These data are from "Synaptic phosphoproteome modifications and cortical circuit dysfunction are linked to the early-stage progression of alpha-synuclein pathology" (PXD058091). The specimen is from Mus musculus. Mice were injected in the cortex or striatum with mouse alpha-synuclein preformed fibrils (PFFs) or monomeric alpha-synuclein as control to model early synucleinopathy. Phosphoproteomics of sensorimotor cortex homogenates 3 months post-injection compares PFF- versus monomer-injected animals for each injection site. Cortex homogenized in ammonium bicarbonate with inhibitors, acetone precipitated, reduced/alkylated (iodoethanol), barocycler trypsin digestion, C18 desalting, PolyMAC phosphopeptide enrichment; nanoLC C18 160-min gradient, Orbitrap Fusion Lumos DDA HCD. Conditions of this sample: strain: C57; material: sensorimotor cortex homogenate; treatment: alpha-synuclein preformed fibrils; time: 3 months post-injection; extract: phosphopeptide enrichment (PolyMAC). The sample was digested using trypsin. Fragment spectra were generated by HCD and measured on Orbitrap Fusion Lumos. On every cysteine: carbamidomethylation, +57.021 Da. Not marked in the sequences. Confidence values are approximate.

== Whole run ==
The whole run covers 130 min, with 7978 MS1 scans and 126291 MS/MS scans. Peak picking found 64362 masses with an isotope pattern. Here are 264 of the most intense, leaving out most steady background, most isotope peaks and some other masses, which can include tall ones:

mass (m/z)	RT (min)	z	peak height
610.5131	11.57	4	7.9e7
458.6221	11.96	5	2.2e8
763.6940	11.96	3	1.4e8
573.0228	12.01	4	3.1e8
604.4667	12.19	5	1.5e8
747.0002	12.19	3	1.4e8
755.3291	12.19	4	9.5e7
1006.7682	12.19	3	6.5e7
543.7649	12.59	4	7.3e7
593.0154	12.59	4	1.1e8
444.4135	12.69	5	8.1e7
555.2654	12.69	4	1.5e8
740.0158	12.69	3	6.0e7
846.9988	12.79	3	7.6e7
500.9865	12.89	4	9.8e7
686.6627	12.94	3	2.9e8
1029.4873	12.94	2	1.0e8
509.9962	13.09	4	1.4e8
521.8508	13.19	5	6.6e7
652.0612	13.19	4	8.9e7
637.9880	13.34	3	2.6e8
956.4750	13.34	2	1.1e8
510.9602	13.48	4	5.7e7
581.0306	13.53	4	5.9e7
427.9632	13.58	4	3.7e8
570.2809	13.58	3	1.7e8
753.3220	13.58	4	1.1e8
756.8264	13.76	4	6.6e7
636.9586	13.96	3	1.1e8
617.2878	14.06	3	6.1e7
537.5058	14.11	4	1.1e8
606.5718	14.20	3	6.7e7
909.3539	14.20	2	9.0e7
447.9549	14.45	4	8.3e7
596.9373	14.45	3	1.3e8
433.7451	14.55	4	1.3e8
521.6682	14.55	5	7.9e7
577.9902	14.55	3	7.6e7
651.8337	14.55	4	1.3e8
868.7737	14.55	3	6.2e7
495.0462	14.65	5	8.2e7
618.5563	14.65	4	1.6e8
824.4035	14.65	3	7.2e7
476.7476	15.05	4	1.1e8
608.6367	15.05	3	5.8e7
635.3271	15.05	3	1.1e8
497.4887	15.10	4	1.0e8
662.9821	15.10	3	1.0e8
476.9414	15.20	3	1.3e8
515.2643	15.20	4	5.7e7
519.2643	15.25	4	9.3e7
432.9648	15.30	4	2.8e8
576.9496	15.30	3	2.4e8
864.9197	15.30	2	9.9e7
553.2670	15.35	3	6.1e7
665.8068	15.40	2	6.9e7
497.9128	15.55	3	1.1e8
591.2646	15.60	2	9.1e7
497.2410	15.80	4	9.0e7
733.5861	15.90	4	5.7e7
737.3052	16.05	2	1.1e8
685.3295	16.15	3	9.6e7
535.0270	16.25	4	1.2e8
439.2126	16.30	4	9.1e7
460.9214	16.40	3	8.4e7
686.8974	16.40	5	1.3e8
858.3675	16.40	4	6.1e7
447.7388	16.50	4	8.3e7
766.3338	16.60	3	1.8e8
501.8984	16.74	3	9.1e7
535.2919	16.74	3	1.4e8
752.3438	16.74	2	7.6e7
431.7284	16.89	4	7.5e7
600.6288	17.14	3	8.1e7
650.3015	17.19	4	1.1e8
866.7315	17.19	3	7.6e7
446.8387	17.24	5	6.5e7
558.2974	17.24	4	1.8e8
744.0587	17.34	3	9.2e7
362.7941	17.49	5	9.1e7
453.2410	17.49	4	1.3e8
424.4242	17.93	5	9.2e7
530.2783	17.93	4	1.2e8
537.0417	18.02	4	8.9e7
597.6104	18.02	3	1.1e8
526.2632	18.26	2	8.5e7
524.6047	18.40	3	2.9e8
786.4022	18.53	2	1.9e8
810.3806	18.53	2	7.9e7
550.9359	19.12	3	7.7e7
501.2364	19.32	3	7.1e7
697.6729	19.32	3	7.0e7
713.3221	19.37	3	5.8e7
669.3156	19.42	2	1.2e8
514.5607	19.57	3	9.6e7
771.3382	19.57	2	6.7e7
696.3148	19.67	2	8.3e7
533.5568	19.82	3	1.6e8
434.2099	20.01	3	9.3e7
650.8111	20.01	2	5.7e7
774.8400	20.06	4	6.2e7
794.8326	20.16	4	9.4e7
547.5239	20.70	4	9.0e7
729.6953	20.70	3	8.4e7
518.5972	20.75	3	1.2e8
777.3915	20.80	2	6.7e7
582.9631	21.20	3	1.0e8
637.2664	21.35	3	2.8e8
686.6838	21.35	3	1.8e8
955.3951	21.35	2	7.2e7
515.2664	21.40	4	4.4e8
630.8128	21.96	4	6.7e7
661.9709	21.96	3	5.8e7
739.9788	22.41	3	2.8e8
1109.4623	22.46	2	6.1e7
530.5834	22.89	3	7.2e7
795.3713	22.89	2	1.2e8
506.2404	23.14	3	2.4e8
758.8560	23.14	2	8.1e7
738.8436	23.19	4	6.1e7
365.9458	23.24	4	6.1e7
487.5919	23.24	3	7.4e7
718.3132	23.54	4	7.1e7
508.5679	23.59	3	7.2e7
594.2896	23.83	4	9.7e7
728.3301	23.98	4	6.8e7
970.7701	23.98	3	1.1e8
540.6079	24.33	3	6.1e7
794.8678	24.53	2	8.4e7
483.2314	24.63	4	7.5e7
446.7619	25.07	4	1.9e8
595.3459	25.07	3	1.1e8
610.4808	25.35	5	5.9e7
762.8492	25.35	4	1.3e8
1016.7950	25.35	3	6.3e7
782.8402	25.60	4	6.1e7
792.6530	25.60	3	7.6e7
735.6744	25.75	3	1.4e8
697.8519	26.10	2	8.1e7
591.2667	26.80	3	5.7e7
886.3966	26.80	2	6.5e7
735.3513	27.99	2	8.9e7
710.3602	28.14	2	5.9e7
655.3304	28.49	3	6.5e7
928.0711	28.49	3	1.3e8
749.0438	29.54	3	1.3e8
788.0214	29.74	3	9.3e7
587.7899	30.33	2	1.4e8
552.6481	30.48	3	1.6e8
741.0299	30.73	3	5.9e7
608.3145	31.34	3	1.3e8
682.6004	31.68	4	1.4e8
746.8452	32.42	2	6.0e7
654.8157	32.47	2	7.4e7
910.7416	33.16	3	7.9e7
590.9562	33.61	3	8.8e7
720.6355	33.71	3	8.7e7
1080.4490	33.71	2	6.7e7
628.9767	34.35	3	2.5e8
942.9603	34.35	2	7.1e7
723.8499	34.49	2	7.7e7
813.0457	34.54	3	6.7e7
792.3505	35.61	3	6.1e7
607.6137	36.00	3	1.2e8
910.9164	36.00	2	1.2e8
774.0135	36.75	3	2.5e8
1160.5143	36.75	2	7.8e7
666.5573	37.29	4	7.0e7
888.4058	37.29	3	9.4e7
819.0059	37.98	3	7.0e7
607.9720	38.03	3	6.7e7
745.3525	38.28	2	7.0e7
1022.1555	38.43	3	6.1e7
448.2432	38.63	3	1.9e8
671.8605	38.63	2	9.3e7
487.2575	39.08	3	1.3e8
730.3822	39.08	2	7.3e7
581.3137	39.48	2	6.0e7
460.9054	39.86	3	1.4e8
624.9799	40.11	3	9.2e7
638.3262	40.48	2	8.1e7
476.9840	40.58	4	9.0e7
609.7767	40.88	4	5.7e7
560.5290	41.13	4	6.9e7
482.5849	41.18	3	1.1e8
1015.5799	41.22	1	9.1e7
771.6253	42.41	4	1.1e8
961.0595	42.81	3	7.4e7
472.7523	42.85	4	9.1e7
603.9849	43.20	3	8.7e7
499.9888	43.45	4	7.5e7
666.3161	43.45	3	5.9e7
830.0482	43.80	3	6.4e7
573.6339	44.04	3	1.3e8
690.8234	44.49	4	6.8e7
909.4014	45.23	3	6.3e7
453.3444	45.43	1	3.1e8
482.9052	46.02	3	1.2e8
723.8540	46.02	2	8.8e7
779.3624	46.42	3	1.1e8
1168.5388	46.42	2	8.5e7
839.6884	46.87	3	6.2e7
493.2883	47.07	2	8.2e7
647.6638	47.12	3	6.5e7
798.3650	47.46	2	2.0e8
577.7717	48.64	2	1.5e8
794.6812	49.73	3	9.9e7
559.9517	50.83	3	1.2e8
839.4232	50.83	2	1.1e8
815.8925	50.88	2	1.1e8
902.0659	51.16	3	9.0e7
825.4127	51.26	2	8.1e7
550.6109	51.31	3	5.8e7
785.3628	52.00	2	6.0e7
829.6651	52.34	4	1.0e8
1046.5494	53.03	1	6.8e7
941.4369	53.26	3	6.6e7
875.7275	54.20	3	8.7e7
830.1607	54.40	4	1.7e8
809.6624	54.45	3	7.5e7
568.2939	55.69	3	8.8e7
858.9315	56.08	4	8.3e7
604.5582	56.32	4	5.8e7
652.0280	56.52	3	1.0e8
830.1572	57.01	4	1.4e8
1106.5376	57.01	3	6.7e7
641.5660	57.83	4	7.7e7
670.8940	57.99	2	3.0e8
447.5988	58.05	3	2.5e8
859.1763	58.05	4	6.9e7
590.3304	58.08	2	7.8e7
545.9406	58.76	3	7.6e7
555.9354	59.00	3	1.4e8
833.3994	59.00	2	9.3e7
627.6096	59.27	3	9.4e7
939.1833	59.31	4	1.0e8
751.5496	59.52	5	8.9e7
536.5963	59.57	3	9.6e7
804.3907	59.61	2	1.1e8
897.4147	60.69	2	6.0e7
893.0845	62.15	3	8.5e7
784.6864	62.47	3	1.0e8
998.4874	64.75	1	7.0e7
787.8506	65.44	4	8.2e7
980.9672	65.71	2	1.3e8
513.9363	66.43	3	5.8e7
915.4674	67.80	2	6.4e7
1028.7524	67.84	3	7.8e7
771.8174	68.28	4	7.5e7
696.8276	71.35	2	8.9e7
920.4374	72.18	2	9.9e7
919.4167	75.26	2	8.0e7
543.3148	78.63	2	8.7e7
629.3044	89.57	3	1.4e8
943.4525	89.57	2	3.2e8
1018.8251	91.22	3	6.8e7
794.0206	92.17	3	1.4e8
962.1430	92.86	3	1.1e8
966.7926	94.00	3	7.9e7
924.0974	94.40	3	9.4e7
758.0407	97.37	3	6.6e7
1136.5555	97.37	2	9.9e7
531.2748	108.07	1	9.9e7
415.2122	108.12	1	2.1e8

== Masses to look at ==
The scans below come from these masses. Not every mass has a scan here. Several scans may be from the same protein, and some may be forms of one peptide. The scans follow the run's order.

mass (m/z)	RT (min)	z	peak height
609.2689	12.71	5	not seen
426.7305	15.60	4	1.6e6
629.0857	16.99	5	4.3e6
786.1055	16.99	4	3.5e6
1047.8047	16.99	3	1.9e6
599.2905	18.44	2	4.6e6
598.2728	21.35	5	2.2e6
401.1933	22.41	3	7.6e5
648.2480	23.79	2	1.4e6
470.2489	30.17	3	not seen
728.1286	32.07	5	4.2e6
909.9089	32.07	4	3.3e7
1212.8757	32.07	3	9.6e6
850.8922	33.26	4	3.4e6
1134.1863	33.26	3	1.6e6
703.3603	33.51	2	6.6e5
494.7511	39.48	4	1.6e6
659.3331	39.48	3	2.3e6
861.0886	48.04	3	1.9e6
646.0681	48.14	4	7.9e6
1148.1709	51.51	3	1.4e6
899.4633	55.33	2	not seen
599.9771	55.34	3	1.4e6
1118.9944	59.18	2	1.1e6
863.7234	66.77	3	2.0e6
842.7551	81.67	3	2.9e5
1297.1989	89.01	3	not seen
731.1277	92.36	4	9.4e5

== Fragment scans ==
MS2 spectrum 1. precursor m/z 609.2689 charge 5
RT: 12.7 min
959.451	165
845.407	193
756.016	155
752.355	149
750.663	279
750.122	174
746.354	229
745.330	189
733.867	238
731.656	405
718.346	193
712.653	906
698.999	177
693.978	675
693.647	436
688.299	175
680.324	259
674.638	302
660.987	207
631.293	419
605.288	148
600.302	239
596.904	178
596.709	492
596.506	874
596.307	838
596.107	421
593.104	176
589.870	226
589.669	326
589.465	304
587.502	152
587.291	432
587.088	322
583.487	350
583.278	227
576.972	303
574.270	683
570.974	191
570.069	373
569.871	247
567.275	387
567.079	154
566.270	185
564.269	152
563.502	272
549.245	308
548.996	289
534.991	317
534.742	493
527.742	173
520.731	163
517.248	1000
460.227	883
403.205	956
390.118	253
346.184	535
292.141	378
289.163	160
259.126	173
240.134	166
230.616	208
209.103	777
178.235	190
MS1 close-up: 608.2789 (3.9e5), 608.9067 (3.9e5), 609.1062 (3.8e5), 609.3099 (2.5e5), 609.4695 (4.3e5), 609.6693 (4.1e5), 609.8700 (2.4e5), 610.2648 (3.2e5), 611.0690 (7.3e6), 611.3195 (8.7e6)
Matched peaks: 209.103 (b2), 230.616 (y6++), 259.126 (y7++), 289.163 (y3), 292.141 (b3-H3PO4), 346.184 (y4), 390.118 (b3), 403.205 (y5), 460.227 (y6), 517.248 (y7), 574.270 (y8), 587.291 (b6-H3PO4), 589.669 (prec-H3PO4^5), 589.870 (prec-H3PO4^5 iso1), 631.293 (y9), 745.330 (y11)
What it could be:
#1 AHT[+79.9663]PTPGIYMGRPTHSGGGGGGGGGGGGGGGGGGGR (prob. 85%)

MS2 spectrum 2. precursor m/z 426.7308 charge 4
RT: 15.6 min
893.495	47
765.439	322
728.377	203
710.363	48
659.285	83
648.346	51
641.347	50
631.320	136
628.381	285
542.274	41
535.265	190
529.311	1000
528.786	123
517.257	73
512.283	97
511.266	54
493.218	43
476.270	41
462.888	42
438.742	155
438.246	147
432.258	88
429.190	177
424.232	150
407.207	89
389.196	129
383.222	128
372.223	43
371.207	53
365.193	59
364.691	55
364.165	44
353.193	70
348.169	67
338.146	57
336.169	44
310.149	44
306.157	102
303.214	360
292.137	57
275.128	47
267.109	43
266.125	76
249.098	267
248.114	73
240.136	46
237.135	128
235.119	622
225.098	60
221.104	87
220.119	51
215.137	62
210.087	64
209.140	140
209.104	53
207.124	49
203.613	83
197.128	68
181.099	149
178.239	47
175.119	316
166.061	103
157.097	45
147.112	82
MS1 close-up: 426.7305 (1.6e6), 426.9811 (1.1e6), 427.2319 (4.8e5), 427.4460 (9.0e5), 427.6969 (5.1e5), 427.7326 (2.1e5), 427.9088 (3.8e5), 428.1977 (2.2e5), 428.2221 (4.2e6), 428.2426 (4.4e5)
Matched peaks: 175.119 (y1), 197.128 (int. VP), 207.124 (a2), 209.104 (int. HA), 209.140 (int. HV-CO), 235.119 (b2), 237.135 (int. HV), 266.125 (int. QH), 303.214 (y2), 306.157 (b3), 310.149 (int. HAT), 365.193 (int. QHV), 383.222 (y6++), 389.196 (b4-H2O), 407.207 (b4), 429.190 (int. YQH), 432.258 (y3), 438.246 (y7-H2O++), 438.742 (y7-NH3++), 512.283 (y4-NH3), 517.257 (b5-H2O), 528.786 (y8++), 529.311 (y4), 535.265 (b5), 542.274 (int. LYQH), 628.381 (y5), 631.320 (b6-NH3), 648.346 (b6), 765.439 (y6), 893.495 (y7)
What it could be:
#1 PHATQLYQHVPEKR (prob. 99%)

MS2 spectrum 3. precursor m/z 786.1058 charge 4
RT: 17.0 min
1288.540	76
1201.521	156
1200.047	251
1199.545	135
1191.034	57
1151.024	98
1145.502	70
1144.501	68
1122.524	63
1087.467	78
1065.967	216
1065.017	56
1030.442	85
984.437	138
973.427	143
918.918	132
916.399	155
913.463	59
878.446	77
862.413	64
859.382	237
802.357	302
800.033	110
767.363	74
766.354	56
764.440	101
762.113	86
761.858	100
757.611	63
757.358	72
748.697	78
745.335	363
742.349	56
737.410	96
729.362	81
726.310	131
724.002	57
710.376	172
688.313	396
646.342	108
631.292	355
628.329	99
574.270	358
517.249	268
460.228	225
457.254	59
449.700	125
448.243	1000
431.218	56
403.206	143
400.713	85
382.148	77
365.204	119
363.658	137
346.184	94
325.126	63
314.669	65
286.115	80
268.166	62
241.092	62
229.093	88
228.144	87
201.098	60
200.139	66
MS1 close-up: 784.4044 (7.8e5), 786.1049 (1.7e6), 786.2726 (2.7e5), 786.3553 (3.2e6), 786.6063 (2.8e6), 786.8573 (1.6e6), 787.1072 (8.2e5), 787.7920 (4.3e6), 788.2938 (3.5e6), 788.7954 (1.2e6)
Matched peaks: 228.144 (b2), 229.093 (int. GGGG), 268.166 (int. PGI), 346.184 (y4), 363.658 (b6-H2O++), 365.204 (b3), 400.713 (b8-H3PO4++), 403.206 (y5), 448.243 (b4-H3PO4), 449.700 (b8++), 457.254 (b9-H3PO4++), 460.228 (y6), 517.249 (y7), 574.270 (y8), 631.292 (y9), 646.342 (b6-H3PO4), 688.313 (y10), 726.310 (b6-H2O), 745.335 (y11), 800.033 (y30+++), 802.357 (y12), 859.382 (y13), 878.446 (b16-H3PO4++), 916.399 (y14), 918.918 (y25++), 973.427 (y15), 984.437 (y26++), 1030.442 (y16), 1065.967 (y27++), 1087.467 (y17), 1151.024 (y29++), 1191.034 (y30-NH3++), 1199.545 (y30++), 1200.047 (y30++ iso1), 1288.540 (y20)
What it could be:
#1 RAHT[+79.9663]PTPGIYMGRPTHSGGGGGGGGGGGGGGGGGGR (prob. 95%)

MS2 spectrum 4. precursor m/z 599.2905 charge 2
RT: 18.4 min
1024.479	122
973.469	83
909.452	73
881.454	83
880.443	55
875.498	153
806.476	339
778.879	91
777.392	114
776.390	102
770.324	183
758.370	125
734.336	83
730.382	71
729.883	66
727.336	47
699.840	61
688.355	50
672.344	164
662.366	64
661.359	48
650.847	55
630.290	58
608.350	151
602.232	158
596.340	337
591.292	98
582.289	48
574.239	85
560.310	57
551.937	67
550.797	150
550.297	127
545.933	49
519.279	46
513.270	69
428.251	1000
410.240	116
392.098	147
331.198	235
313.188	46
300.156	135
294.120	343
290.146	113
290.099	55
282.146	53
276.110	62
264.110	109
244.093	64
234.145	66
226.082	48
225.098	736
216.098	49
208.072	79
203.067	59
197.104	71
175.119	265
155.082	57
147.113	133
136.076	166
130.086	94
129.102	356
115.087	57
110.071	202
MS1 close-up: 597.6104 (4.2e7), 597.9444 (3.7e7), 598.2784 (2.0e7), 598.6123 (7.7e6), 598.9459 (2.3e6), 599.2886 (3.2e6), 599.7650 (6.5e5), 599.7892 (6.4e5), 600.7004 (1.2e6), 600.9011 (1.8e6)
Matched peaks: 110.071 (immonium H), 129.102 (y1-H2O), 130.086 (y1-NH3), 147.113 (y1), 197.104 (a2), 225.098 (b2), 234.145 (y2), 282.146 (int. PPS), 294.120 (b3-H3PO4), 313.188 (y3-H2O), 331.198 (y3), 392.098 (b3), 410.240 (y4-H2O), 428.251 (y4), 550.297 (prec-H3PO4++), 550.797 (prec-H3PO4++ iso1), 574.239 (a5), 596.340 (y6), 602.232 (b5), 672.344 (b7-H3PO4), 770.324 (b7), 806.476 (y8), 875.498 (y9-H3PO4), 973.469 (y9)
What it could be:
#1 SHS[+79.9663]PLPAPPSK (prob. 99%)

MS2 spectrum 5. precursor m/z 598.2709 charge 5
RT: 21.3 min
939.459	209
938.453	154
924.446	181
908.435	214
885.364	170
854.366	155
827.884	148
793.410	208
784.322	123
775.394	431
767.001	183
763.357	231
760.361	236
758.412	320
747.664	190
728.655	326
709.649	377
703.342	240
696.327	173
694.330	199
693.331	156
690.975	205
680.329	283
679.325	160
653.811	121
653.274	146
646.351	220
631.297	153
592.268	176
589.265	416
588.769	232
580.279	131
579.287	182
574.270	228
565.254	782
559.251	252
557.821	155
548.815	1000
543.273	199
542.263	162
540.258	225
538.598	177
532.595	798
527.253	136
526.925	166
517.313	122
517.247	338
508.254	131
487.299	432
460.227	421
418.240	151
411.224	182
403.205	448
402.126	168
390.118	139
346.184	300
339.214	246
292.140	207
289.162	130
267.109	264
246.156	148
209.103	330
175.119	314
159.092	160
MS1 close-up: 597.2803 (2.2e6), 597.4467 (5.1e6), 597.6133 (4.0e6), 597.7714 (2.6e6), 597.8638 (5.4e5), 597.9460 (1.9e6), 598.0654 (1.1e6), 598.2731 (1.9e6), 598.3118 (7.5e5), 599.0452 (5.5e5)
Matched peaks: 175.119 (y1), 209.103 (b2), 289.162 (y3), 292.140 (b3-H3PO4), 346.184 (y4), 390.118 (b3), 403.205 (y5), 460.227 (y6), 517.247 (y7), 574.270 (y8), 631.297 (y9), 709.649 (b22+++), 728.655 (b23+++), 747.664 (b24+++)
What it could be:
#1 AHT[+79.9663]PTPGIYMGRPTHSGGGGGGGGGGGGGGGGGGR at M+2 (prob. 80%)

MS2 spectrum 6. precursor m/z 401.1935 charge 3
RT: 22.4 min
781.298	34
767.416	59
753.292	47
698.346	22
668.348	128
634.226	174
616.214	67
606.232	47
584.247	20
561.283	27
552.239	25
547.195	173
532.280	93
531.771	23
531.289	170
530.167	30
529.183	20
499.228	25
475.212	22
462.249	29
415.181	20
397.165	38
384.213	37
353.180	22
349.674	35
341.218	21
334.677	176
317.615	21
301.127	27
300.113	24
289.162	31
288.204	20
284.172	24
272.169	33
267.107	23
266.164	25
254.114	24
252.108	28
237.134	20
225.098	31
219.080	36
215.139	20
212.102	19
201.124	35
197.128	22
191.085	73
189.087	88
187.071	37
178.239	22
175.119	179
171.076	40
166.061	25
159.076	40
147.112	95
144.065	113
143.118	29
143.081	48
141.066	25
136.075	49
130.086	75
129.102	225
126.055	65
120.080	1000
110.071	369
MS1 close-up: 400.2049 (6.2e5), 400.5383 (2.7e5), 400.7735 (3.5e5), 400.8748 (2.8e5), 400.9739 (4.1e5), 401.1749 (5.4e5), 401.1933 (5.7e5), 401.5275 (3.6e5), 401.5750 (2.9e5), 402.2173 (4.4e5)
Matched peaks: 110.071 (immonium H), 175.119 (y1), 189.087 (a2), 289.162 (y2), 334.677 (y5++), 384.213 (y6++), 531.289 (y4), 668.348 (y5), 767.416 (y6)
What it could be:
#1 DTSMVHELNR (prob. 99%)

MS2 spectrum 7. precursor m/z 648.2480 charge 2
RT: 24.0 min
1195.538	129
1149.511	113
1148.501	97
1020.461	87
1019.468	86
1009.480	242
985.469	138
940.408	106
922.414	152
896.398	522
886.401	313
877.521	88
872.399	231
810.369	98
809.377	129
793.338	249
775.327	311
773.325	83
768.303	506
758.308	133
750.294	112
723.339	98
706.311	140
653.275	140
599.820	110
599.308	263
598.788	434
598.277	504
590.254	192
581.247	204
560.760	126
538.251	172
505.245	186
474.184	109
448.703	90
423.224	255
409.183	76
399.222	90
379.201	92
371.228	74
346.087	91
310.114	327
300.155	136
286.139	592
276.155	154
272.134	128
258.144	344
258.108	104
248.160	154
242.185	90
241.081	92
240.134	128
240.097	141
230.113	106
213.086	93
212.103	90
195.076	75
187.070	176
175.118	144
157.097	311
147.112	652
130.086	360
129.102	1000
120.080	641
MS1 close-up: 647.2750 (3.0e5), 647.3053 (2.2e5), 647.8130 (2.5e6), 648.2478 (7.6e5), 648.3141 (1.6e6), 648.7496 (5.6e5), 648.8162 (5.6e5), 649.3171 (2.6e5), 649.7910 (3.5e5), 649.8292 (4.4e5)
Matched peaks: 120.080 (immonium F), 129.102 (y1-H2O), 130.086 (y1-NH3), 147.112 (y1), 230.113 (a2), 240.097 (b2-H2O), 241.081 (b2-NH3), 248.160 (y2), 258.108 (b2), 379.201 (y3), 706.311 (y6-H3PO4), 793.338 (y7-H3PO4), 940.408 (y8-H3PO4)
What it could be:
#1 QEFSS[+79.9663]EEMTK (prob. 80%)
#2 QEFS[+79.9663]SEEMTK (prob. 15%)
The peaks do not settle the modification site.
Likely also present: VGELKDDDFEK/2 at m/z 647.81, with 157.097 (b2), 276.155 (y2), 286.139 (b3), 399.222 (b4), 423.224 (y3), 538.251 (y4), 653.275 (y5), 768.303 (y6), 872.399 (b8), 896.398 (y7), 1009.480 (y8), 1019.468 (b9)

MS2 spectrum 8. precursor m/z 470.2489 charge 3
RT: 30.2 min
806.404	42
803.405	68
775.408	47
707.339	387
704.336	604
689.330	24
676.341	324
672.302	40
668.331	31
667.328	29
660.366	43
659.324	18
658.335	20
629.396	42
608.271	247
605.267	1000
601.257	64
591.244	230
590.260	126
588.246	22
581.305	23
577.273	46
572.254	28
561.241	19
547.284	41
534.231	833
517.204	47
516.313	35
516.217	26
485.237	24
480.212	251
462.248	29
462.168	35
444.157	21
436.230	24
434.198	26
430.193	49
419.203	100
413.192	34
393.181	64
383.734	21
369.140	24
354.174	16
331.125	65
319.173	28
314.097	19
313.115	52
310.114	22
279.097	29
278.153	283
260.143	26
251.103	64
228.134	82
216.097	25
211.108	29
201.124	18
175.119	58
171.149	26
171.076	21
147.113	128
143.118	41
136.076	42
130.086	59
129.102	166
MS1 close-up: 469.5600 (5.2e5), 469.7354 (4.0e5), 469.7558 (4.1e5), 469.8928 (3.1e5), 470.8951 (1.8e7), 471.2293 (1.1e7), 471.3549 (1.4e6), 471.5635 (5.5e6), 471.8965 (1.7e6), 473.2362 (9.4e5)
Matched peaks: no assignments
What it could be: unassigned
Some peaks fit a peptide that may have been co-isolated: RFDDAVVQSDMK/3 at m/z 470.90, with 147.113 (y1), 278.153 (y2), 393.181 (y3), 419.203 (b3), 480.212 (y4), 534.231 (b4), 605.267 (b5), 608.271 (y5), 704.336 (b6), 707.339 (y6), 803.405 (b7), 806.404 (y7)

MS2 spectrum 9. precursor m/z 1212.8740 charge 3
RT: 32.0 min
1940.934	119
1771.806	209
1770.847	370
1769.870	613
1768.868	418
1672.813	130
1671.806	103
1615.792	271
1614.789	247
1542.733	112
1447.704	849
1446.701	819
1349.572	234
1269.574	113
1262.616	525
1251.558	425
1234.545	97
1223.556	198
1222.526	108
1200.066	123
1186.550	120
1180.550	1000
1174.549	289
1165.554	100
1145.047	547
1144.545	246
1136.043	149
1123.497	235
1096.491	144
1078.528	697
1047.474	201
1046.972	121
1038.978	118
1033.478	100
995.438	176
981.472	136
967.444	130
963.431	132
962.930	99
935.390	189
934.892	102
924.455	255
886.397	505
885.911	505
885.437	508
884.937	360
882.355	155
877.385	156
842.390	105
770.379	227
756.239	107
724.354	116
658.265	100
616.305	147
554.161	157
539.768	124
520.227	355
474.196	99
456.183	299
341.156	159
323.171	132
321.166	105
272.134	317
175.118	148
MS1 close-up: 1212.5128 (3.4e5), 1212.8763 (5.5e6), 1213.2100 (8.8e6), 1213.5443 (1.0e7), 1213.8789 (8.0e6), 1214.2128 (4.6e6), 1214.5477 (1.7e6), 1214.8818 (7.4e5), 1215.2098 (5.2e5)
Matched peaks: 175.118 (y1), 272.134 (b2), 323.171 (int. PGPA), 341.156 (b3-H3PO4), 456.183 (b4-H3PO4), 520.227 (int. PGGHGN), 539.768 (y12++), 554.161 (b4), 616.305 (y6), 658.265 (b6-H3PO4), 756.239 (b6), 770.379 (y8), 882.355 (b8-H3PO4), 884.937 (y20++), 885.437 (y20++ iso1), 924.455 (y10), 962.930 (b19-H3PO4++), 963.431 (b19-H3PO4++ iso1), 981.472 (y11), 995.438 (b9-H3PO4), 1046.972 (b21-H3PO4++), 1047.474 (b21-H3PO4++ iso1), 1078.528 (y12), 1123.497 (b10-H3PO4), 1136.043 (y26-NH3++), 1144.545 (y26++), 1145.047 (y26++ iso1), 1165.554 (y13), 1200.066 (y27-NH3++), 1251.558 (b11-H3PO4), 1262.616 (y14), 1446.701 (y16), 1447.704 (y16 iso1), 1614.789 (y18), 1615.792 (y18 iso1), 1671.806 (y19), 1672.813 (y19 iso1), 1768.868 (y20), 1769.870 (y20 iso1)
What it could be:
#1 RDS[+79.9663]DMASHIQQPGGHGNPGPAPSPSPGPGPGPGASER (prob. 98%)

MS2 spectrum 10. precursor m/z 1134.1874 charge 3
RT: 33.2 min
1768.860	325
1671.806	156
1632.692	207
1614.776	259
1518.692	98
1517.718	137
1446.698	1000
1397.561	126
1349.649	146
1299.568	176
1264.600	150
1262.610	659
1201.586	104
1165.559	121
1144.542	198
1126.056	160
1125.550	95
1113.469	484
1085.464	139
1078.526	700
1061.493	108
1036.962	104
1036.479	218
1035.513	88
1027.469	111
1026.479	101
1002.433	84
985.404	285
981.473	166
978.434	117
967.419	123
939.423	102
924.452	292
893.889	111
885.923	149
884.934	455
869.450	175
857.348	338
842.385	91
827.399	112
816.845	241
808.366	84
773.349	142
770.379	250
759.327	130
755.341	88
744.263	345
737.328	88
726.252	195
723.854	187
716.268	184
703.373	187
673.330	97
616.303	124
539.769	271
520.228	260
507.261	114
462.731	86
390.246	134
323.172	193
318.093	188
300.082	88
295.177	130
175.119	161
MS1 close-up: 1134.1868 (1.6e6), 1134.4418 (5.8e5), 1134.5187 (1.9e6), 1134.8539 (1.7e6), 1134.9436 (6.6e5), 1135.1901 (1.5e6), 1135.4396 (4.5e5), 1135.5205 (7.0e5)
Compared with scan 9, this peptide measures about 236.06 Da lighter. Shared peaks include scan 9's y13, y14, y16, y18, y19, y20, y20++ and y26++. Shifted by that mass: that scan's b4 to 318.093 (b3 here).
Matched peaks: 175.119 (y1), 300.082 (b3-H2O), 318.093 (b3), 323.172 (int. PGPA), 462.731 (y10++), 520.228 (int. PGGHGN), 539.769 (y12++), 616.303 (y6), 673.330 (y7), 716.268 (a7), 723.854 (y16++), 726.252 (b7-H2O), 744.263 (b7), 770.379 (y8), 816.845 (b16++), 827.399 (y9), 857.348 (b8), 884.934 (y20++), 893.889 (b18++), 924.452 (y10), 981.473 (y11), 985.404 (b9), 1061.493 (y12-NH3), 1078.526 (y12), 1085.464 (a10), 1113.469 (b10), 1144.542 (y26++), 1165.559 (y13), 1262.610 (y14), 1349.649 (y15), 1446.698 (y16), 1614.776 (y18), 1632.692 (b16), 1671.806 (y19), 1768.860 (y20)
What it could be:
#1 DSDMASHIQQPGGHGNPGPAPSPSPGPGPGPGASER (prob. 99%)

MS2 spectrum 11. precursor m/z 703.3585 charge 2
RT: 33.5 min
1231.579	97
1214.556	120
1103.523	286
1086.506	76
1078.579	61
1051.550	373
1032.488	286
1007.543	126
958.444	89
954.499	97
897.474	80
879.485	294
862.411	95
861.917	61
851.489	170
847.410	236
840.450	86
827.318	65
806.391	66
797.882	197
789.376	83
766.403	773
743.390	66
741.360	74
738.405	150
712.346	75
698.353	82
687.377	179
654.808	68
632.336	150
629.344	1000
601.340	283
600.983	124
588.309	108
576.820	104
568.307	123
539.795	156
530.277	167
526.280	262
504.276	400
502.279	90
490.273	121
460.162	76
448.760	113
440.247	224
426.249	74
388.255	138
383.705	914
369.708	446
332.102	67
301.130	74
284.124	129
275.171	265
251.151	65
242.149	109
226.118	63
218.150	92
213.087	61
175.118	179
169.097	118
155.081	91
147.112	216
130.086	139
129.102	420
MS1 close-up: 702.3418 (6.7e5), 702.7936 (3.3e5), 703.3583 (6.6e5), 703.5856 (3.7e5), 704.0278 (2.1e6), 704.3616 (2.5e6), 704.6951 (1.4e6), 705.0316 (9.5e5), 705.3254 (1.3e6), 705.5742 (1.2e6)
Matched peaks: 175.118 (y1), 284.124 (b3), 526.280 (y11++), 743.390 (y7), 840.450 (y8), 897.474 (y9), 954.499 (y10), 1051.550 (y11), 1231.579 (b14)
What it could be:
#1 DAPAPGGPGPVLSDR (prob. 90%)

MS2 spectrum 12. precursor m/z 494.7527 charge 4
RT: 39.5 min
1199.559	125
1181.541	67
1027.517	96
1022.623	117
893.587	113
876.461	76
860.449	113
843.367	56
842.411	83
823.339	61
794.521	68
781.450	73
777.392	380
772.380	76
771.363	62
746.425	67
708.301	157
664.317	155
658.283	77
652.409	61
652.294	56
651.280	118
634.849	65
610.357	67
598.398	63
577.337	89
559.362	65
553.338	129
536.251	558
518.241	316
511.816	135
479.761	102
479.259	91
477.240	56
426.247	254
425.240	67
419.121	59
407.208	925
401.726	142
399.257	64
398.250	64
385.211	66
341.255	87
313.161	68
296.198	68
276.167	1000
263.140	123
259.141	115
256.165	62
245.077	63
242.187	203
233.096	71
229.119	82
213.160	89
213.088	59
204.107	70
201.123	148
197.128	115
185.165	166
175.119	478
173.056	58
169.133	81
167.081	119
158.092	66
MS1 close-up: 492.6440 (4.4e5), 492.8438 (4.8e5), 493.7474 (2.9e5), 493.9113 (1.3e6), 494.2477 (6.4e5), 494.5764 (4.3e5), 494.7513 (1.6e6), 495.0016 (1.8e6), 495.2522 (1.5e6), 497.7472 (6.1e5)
Matched peaks: 158.092 (y1-NH3), 169.133 (int. PV-CO), 173.056 (int. DG), 175.119 (y1), 197.128 (int. PV), 201.123 (int. VE-CO), 204.107 (y3++), 229.119 (int. VE), 233.096 (int. MT), 242.187 (b2), 245.077 (int. DE), 259.141 (y2-NH3), 276.167 (y2), 296.198 (int. PVV), 341.255 (b3), 407.208 (y3), 419.121 (int. MDGD), 425.240 (int. PVVE), 511.816 (b9++), 518.241 (y4-H2O), 536.251 (y4), 577.337 (b10++), 598.398 (b5), 634.849 (b11++), 651.280 (y5), 708.301 (y6), 794.521 (b7), 823.339 (y7), 842.411 (b15-NH3++), 893.587 (b8), 1022.623 (b9)
What it could be:
#1 IKVEKPVVEMDGDEMTR (prob. 99%)

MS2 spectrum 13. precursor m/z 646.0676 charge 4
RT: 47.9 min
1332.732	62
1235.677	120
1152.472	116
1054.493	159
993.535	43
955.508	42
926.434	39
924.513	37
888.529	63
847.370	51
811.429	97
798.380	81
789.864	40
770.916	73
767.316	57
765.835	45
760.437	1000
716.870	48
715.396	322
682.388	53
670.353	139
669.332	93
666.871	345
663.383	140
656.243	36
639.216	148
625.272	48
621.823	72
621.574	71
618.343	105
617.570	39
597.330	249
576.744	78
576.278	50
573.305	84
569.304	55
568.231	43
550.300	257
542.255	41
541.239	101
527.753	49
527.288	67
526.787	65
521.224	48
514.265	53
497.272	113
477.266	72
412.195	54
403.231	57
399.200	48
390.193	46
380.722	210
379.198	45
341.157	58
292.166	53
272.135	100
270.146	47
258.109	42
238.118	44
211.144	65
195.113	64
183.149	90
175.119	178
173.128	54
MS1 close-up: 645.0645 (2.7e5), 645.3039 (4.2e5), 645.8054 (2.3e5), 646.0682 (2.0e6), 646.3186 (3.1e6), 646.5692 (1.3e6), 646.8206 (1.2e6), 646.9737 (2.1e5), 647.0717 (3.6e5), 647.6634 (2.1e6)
Matched peaks: 175.119 (y1), 183.149 (int. PL-CO), 195.113 (int. PP), 211.144 (int. PL), 258.109 (int. QE), 272.135 (b2), 292.166 (int. YK), 341.157 (b3-H3PO4), 379.198 (int. SYK), 380.722 (y6++), 399.200 (b7-H3PO4++), 403.231 (y3), 412.195 (b4-H3PO4), 477.266 (y12+++), 514.265 (int. KQEQ), 527.753 (b9-H3PO4++), 541.239 (b5-H3PO4), 550.300 (y4), 568.231 (b9-NH3++), 573.305 (int. PPSYK), 576.278 (b10-H3PO4++), 576.744 (b9++), 618.343 (y10++), 621.574 (prec-H3PO4++++), 621.823 (prec-H3PO4++++ iso1), 625.272 (b10++), 639.216 (b5), 663.383 (y5), 666.871 (y11++), 669.332 (b6-H3PO4), 670.353 (int. PPPSYK), 715.396 (y12++), 760.437 (y6), 765.835 (b13++), 767.316 (b6), 770.916 (y13-NH3++), 798.380 (b14-H3PO4++), 847.370 (b14++), 888.529 (y7), 926.434 (b8-H3PO4), 1054.493 (b9-H3PO4), 1152.472 (b9), 1235.677 (y10), 1332.732 (y11)
What it could be:
#1 RDS[+79.9663]AEKQEQPPPSYKPLFLDR (prob. 99%)

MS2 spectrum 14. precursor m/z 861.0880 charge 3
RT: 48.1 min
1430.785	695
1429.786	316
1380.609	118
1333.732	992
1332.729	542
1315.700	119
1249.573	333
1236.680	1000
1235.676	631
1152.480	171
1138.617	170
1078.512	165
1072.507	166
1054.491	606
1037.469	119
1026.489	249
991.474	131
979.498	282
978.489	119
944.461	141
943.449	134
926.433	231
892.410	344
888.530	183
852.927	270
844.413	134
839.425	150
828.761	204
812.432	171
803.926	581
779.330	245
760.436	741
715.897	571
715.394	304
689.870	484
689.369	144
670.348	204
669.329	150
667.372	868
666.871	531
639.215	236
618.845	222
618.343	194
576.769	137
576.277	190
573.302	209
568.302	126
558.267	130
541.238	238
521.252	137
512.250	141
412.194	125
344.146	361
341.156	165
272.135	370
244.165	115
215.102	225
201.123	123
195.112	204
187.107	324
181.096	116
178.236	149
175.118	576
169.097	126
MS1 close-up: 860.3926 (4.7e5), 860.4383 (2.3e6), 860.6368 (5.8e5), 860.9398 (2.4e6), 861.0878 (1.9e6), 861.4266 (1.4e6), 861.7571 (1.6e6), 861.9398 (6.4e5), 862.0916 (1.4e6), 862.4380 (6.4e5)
Same neutral mass as scan 13, at another charge and at about the same time. Recurring here: scan 13's y1, y6, y7, y10, y10++, y11, y11++ and y12++.
Matched peaks: 175.118 (y1), 272.135 (b2), 341.156 (b3-H3PO4), 412.194 (b4-H3PO4), 541.238 (b5-H3PO4), 573.302 (int. PPSYK), 576.277 (b10-H3PO4++), 618.343 (y10++), 618.845 (y10++ iso1), 639.215 (b5), 666.871 (y11++), 669.329 (b6-H3PO4), 715.394 (y12++), 760.436 (y6), 888.530 (y7), 926.433 (b8-H3PO4), 1054.491 (b9-H3PO4), 1138.617 (y9), 1152.480 (b9), 1235.676 (y10), 1315.700 (y11-NH3), 1332.729 (y11), 1429.786 (y12)
What it could be:
#1 RDS[+79.9663]AEKQEQPPPSYKPLFLDR (prob. 99%)

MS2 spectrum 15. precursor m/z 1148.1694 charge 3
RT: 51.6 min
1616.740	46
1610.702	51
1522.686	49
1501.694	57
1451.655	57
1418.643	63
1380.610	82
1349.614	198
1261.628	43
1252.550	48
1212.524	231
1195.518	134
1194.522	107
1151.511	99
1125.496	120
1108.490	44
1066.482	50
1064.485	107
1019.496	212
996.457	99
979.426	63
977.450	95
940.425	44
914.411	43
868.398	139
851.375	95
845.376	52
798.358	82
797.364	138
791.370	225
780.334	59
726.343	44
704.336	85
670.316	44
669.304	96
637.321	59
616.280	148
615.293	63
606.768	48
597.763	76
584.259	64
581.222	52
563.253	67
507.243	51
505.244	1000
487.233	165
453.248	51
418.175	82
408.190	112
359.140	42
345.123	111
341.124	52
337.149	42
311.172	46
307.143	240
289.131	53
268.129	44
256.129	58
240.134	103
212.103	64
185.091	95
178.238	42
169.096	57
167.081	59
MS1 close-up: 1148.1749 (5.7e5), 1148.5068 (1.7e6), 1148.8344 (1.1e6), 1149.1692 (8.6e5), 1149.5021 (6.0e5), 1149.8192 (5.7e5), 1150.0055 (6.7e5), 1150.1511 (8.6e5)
Matched peaks: 167.081 (int. PS-H2O), 169.096 (int. PA), 185.091 (int. PS), 212.103 (int. PN), 240.134 (int. PAA), 256.129 (int. SPA), 289.131 (y2-H2O), 307.143 (y2), 311.172 (int. PAAA), 345.123 (b3), 359.140 (int. PTC), 408.190 (y3), 453.248 (int. PNLQ), 487.233 (y4-H2O), 505.244 (y4), 615.293 (y5-H2O), 616.280 (y5-NH3), 669.304 (b6), 704.336 (y6), 780.334 (b7-NH3), 791.370 (y7), 797.364 (b7), 851.375 (b8-NH3), 868.398 (b8), 977.450 (y8), 979.426 (b9-NH3), 996.457 (b9), 1064.485 (y9), 1125.496 (b10), 1151.511 (y10), 1194.522 (b11-H2O), 1195.518 (b11-NH3), 1212.524 (b11), 1252.550 (y11), 1349.614 (y12), 1380.610 (b13), 1418.643 (y13-H3PO4), 1451.655 (b14), 1522.686 (b15)
What it could be:
#1 CPSPNLQAQESPAAATTTTS[+79.9663]PTSSWSAQPTCK (prob. 85%)

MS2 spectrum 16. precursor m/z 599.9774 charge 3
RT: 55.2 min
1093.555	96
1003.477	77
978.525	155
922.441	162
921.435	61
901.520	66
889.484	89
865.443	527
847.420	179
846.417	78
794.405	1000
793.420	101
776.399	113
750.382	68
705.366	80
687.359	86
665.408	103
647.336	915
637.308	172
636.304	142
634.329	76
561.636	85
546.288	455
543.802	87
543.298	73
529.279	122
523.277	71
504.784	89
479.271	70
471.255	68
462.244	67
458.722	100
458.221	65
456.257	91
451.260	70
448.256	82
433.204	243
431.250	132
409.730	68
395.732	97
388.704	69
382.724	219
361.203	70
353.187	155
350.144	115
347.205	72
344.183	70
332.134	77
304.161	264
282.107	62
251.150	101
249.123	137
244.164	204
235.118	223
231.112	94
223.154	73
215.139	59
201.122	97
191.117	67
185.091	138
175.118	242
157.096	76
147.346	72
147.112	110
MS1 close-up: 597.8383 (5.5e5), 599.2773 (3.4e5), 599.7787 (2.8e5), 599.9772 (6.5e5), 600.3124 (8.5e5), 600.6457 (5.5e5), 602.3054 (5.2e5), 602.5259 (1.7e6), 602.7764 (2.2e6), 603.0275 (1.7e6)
Matched peaks: 175.118 (y1), 185.091 (a2), 215.139 (int. TL), 223.154 (int. HL-CO), 231.112 (int. FT-H2O), 235.118 (int. PH), 249.123 (int. FT), 251.150 (int. HL), 304.161 (y2), 332.134 (b3-H2O), 344.183 (b6-H2O++), 350.144 (b3), 353.187 (b6++), 388.704 (y6-H2O++), 433.204 (y3), 462.244 (int. PHLN), 471.255 (int. LNKD), 529.279 (y13+++), 546.288 (y4), 561.636 (y14+++), 647.336 (y5), 687.359 (b6-H2O), 705.366 (b6), 776.399 (y6-H2O), 793.420 (y13++), 794.405 (y6), 865.443 (y7), 978.525 (y8), 1093.555 (y9)
What it could be:
#1 DPHLNKDLAFTLEER (prob. 99%)

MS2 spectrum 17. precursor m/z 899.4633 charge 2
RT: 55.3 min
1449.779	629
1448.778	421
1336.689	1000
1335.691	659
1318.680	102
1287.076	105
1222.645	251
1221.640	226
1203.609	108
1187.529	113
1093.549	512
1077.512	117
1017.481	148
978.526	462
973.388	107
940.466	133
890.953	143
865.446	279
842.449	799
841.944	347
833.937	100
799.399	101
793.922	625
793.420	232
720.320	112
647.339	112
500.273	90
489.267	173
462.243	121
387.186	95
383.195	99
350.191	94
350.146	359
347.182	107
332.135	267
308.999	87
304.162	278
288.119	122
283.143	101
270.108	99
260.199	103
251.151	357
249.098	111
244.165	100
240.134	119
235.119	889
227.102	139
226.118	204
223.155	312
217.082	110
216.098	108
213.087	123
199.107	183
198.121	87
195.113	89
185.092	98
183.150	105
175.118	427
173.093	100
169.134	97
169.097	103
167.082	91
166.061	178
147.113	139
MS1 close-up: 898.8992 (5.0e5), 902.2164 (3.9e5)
The same neutral mass as scan 16, in a different charge state and at about the same time. Shared peaks include scan 16's b3, y1, y2, y5, y7, y8, y9 and y13++.
Matched peaks: 175.118 (y1), 185.092 (a2), 213.087 (b2), 304.162 (y2), 332.135 (b3-H2O), 350.146 (b3), 647.339 (y5), 793.420 (y13++), 841.944 (y14++), 865.446 (y7), 890.953 (prec-NH3++), 978.526 (y8), 1093.549 (y9), 1221.640 (y10), 1222.645 (y10 iso1), 1318.680 (y11-NH3), 1335.691 (y11), 1336.689 (y11 iso1), 1448.778 (y12), 1449.779 (y12 iso1)
What it could be:
#1 DPHLNKDLAFTLEER (prob. 99%)

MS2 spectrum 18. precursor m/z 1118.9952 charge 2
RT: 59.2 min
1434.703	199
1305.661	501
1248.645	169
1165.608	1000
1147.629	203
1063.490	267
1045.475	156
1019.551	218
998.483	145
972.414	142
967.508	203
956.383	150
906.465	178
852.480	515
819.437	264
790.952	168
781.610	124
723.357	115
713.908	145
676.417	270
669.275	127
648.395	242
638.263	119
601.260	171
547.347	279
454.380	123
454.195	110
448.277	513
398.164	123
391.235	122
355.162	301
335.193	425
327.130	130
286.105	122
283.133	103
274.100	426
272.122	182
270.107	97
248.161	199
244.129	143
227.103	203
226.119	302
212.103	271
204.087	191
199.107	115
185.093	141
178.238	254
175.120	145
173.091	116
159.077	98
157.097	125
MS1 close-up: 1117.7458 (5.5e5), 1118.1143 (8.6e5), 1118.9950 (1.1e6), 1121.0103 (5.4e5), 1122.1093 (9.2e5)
Matched peaks: 159.077 (int. AS), 199.107 (int. PT), 212.103 (b3-H2O), 248.161 (y2), 335.193 (y3), 398.164 (b5-H2O), 448.277 (y4), 547.347 (y5), 648.395 (y6), 852.480 (y8), 967.508 (y9), 1165.608 (y11), 1248.645 (y12-H3PO4), 1305.661 (y13-H3PO4), 1434.703 (y14-H3PO4)
What it could be:
#1 AASADSTTEGT[+79.9663]PTDGFTVLSTK (prob. 98%)

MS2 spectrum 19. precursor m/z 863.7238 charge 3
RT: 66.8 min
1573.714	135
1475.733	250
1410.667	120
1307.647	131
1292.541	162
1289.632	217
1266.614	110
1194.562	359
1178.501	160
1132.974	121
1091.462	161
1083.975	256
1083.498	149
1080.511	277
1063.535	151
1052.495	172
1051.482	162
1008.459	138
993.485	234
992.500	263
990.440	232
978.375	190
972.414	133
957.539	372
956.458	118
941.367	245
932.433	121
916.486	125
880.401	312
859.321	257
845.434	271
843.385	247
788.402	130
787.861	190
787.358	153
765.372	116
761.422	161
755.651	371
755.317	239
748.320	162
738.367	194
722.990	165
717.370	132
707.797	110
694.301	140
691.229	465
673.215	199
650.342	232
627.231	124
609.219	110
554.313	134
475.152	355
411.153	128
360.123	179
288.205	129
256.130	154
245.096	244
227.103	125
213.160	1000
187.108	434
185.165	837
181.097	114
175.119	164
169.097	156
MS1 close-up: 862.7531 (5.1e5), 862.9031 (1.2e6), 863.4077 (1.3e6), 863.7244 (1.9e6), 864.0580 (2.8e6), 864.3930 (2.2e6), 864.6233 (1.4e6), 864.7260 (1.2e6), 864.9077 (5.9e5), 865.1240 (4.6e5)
Matched peaks: 169.097 (y2-H2O), 185.165 (a2), 187.108 (y2), 213.160 (b2), 227.103 (int. EP), 245.096 (int. PM[+15.9949]), 256.130 (y3-H3PO4), 360.123 (int. PM[+15.9949]D), 475.152 (int. PM[+15.9949]DD), 650.342 (y6-H3PO4), 691.229 (int. PM[+15.9949]DDSE), 694.301 (y12-H2O++), 738.367 (y14-H3PO4++), 748.320 (y6), 755.317 (y20+++), 755.651 (y20+++ iso1), 765.372 (y7-H3PO4), 787.358 (y14++), 787.861 (y14++ iso1), 880.401 (y8-H3PO4), 978.375 (y8), 993.485 (y9-H3PO4), 1080.511 (y10-H3PO4), 1083.498 (y20-H3PO4++), 1091.462 (y9), 1178.501 (y10), 1194.562 (y11-H3PO4), 1292.541 (y11), 1307.647 (y12-H3PO4), 1475.733 (y14-H3PO4), 1573.714 (y14)
What it could be:
#1 LVLPM[+15.9949]DDSEPALNSLDDTRHS[+79.9663]PA (prob. 90%)
#2 LVLPM[+15.9949]DDSEPALNSLDDT[+79.9663]RHSPA (prob. 10%)
The peaks do not settle the modification site.

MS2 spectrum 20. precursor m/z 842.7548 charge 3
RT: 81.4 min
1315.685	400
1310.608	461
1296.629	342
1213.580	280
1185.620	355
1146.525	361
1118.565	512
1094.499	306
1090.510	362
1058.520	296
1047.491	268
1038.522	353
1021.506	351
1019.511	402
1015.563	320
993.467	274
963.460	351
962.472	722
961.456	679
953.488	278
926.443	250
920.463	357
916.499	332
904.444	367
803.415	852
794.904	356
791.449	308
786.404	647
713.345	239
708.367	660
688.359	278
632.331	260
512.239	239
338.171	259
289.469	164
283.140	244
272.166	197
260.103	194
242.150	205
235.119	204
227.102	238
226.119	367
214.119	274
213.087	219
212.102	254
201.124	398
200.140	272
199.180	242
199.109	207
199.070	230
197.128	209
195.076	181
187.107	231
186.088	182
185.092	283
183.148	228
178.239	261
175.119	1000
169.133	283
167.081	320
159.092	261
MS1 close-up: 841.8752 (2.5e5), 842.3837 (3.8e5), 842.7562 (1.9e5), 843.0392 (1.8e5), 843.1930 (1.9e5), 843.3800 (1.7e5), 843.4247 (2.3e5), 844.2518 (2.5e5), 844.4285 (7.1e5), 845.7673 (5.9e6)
Matched peaks: 175.119 (y1), 201.124 (b2), 688.359 (y6), 708.367 (b6), 794.904 (y15-H2O++), 803.415 (b15-NH3++), 904.444 (y8), 920.463 (b8), 961.456 (y9), 1019.511 (b9), 1118.565 (b10), 1146.525 (y11)
What it could be:
#1 SLQEHLPDVVVYNAGTDVLEGDR (prob. 90%)

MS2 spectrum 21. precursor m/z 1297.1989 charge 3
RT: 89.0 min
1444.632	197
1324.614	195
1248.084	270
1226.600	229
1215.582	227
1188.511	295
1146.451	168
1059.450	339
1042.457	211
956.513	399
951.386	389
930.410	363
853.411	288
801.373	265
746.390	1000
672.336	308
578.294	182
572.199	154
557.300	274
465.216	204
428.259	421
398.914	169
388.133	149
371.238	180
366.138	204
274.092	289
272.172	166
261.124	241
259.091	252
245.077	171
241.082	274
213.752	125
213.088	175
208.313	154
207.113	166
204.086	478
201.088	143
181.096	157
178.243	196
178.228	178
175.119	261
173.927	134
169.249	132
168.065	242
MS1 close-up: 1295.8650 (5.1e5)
Matched peaks: no assignments
What it could be: unassigned

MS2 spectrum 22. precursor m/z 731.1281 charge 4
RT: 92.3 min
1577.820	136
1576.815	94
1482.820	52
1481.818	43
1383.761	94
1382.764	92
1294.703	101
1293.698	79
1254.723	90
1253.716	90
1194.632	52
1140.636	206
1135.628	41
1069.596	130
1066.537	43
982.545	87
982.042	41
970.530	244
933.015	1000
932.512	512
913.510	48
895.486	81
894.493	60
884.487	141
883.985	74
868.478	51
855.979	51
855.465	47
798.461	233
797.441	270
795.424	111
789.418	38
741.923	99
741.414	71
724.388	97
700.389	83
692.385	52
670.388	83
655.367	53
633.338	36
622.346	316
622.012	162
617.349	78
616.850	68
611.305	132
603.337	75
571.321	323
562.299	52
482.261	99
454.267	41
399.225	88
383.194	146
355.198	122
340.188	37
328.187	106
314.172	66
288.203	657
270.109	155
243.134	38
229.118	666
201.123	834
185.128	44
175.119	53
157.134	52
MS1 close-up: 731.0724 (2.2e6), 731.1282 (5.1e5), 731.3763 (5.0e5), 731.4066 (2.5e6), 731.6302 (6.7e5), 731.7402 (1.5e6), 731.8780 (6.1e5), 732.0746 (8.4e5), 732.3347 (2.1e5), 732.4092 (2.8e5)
Matched peaks: 157.134 (a2), 175.119 (y1), 185.128 (b2), 314.172 (b3), 399.225 (y7++), 603.337 (y5), 616.850 (y12++), 617.349 (y12++ iso1), 700.389 (y6), 724.388 (y15++), 797.441 (y7), 868.478 (y8), 895.486 (b8), 1135.628 (y11), 1194.632 (b11)
What it could be:
#1 ALELEPLELEGS[+79.9663]LAGSPPGLAPPPPPHR (prob. 65%)
#2 ALELEPLELEGSLAGS[+79.9663]PPGLAPPPPPHR (prob. 25%)
The peaks do not settle the modification site.
Likely also present: DIVPGDIVEIAVGDKVPADIR/3 at m/z 731.07, with 229.118 (b2), 288.203 (y2), 328.187 (b3), 482.261 (b5), 571.321 (y5), 670.388 (y6), 913.510 (y8), 970.530 (y9), 1069.596 (y10), 1140.636 (y11), 1253.716 (y12), 1382.764 (y13)

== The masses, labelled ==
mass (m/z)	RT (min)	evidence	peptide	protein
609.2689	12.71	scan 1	AHT[+79.9663]PTPGIYMGRPTHSGGGGGGGGGGGGGGGGGGGR	Tra2a
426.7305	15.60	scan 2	PHATQLYQHVPEKR	Hdac11
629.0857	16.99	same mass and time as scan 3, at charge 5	RAHT[+79.9663]PTPGIYMGRPTHSGGGGGGGGGGGGGGGGGGR	a variant or close relative of Tra2a
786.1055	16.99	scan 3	RAHT[+79.9663]PTPGIYMGRPTHSGGGGGGGGGGGGGGGGGGR	a variant or close relative of Tra2a
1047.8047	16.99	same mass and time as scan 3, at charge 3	RAHT[+79.9663]PTPGIYMGRPTHSGGGGGGGGGGGGGGGGGGR	a variant or close relative of Tra2a
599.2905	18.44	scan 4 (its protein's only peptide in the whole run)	SHS[+79.9663]PLPAPPSK	Srsf6 (rests on one peptide)
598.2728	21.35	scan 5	AHT[+79.9663]PTPGIYMGRPTHSGGGGGGGGGGGGGGGGGGR at M+2 (uncertain)	a variant or close relative of Tra2a, if the peptide is right
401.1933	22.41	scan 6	DTSMVHELNR	Sec61a2
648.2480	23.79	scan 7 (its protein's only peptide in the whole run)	QEFSS[+79.9663]EEMTK (site uncertain)	Vcam1 (rests on one peptide)
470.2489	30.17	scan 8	not assigned	-
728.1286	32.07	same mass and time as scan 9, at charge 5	RDS[+79.9663]DMASHIQQPGGHGNPGPAPSPSPGPGPGPGASER	Slc7a10
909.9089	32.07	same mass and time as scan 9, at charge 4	RDS[+79.9663]DMASHIQQPGGHGNPGPAPSPSPGPGPGPGASER	Slc7a10
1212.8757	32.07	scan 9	RDS[+79.9663]DMASHIQQPGGHGNPGPAPSPSPGPGPGPGASER	Slc7a10
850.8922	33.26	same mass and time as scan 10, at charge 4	DSDMASHIQQPGGHGNPGPAPSPSPGPGPGPGASER	Slc7a10
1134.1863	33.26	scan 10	DSDMASHIQQPGGHGNPGPAPSPSPGPGPGPGASER	Slc7a10
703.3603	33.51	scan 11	DAPAPGGPGPVLSDR	Dennd4b
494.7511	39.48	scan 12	IKVEKPVVEMDGDEMTR	Idh2
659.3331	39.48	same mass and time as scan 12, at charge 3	IKVEKPVVEMDGDEMTR	Idh2
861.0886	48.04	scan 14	RDS[+79.9663]AEKQEQPPPSYKPLFLDR	Prr7
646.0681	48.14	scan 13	RDS[+79.9663]AEKQEQPPPSYKPLFLDR	Prr7
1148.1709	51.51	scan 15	CPSPNLQAQESPAAATTTTS[+79.9663]PTSSWSAQPTCK	Inpp5j
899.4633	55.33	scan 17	DPHLNKDLAFTLEER	Me1
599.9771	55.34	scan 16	DPHLNKDLAFTLEER	Me1
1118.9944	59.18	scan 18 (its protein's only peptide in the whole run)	AASADSTTEGT[+79.9663]PTDGFTVLSTK	Macroh2a1 (rests on one peptide)
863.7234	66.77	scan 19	LVLPM[+15.9949]DDSEPALNSLDDTRHS[+79.9663]PA (site uncertain)	Slc9a6
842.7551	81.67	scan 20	SLQEHLPDVVVYNAGTDVLEGDR	Hdac11
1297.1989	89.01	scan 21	not assigned	-
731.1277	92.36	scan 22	ALELEPLELEGS[+79.9663]LAGSPPGLAPPPPPHR (site uncertain)	Prr7

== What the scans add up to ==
- Scans 1 and 3: 2 peptides of Transformer-2 protein homolog alpha (Tra2a, Q6PFR5) or of its close relatives. Scan 5 may belong here too.
- Scans 2 and 20: 2 peptides of Histone deacetylase 11 (Hdac11, Q91WA3). These scans cover residues 2-15 and 245-267 of its 347 residues.
- Scans 9 and 10: 2 peptides of Asc-type amino acid transporter 1 (Slc7a10, P63115). These scans cover residues 3-39 of its 530 residues.
- Scans 13, 14 and 22: 2 peptides of Proline-rich protein 7 (Prr7, Q3V0I2). These scans cover residues 53-80 and 183-203 of its 269 residues.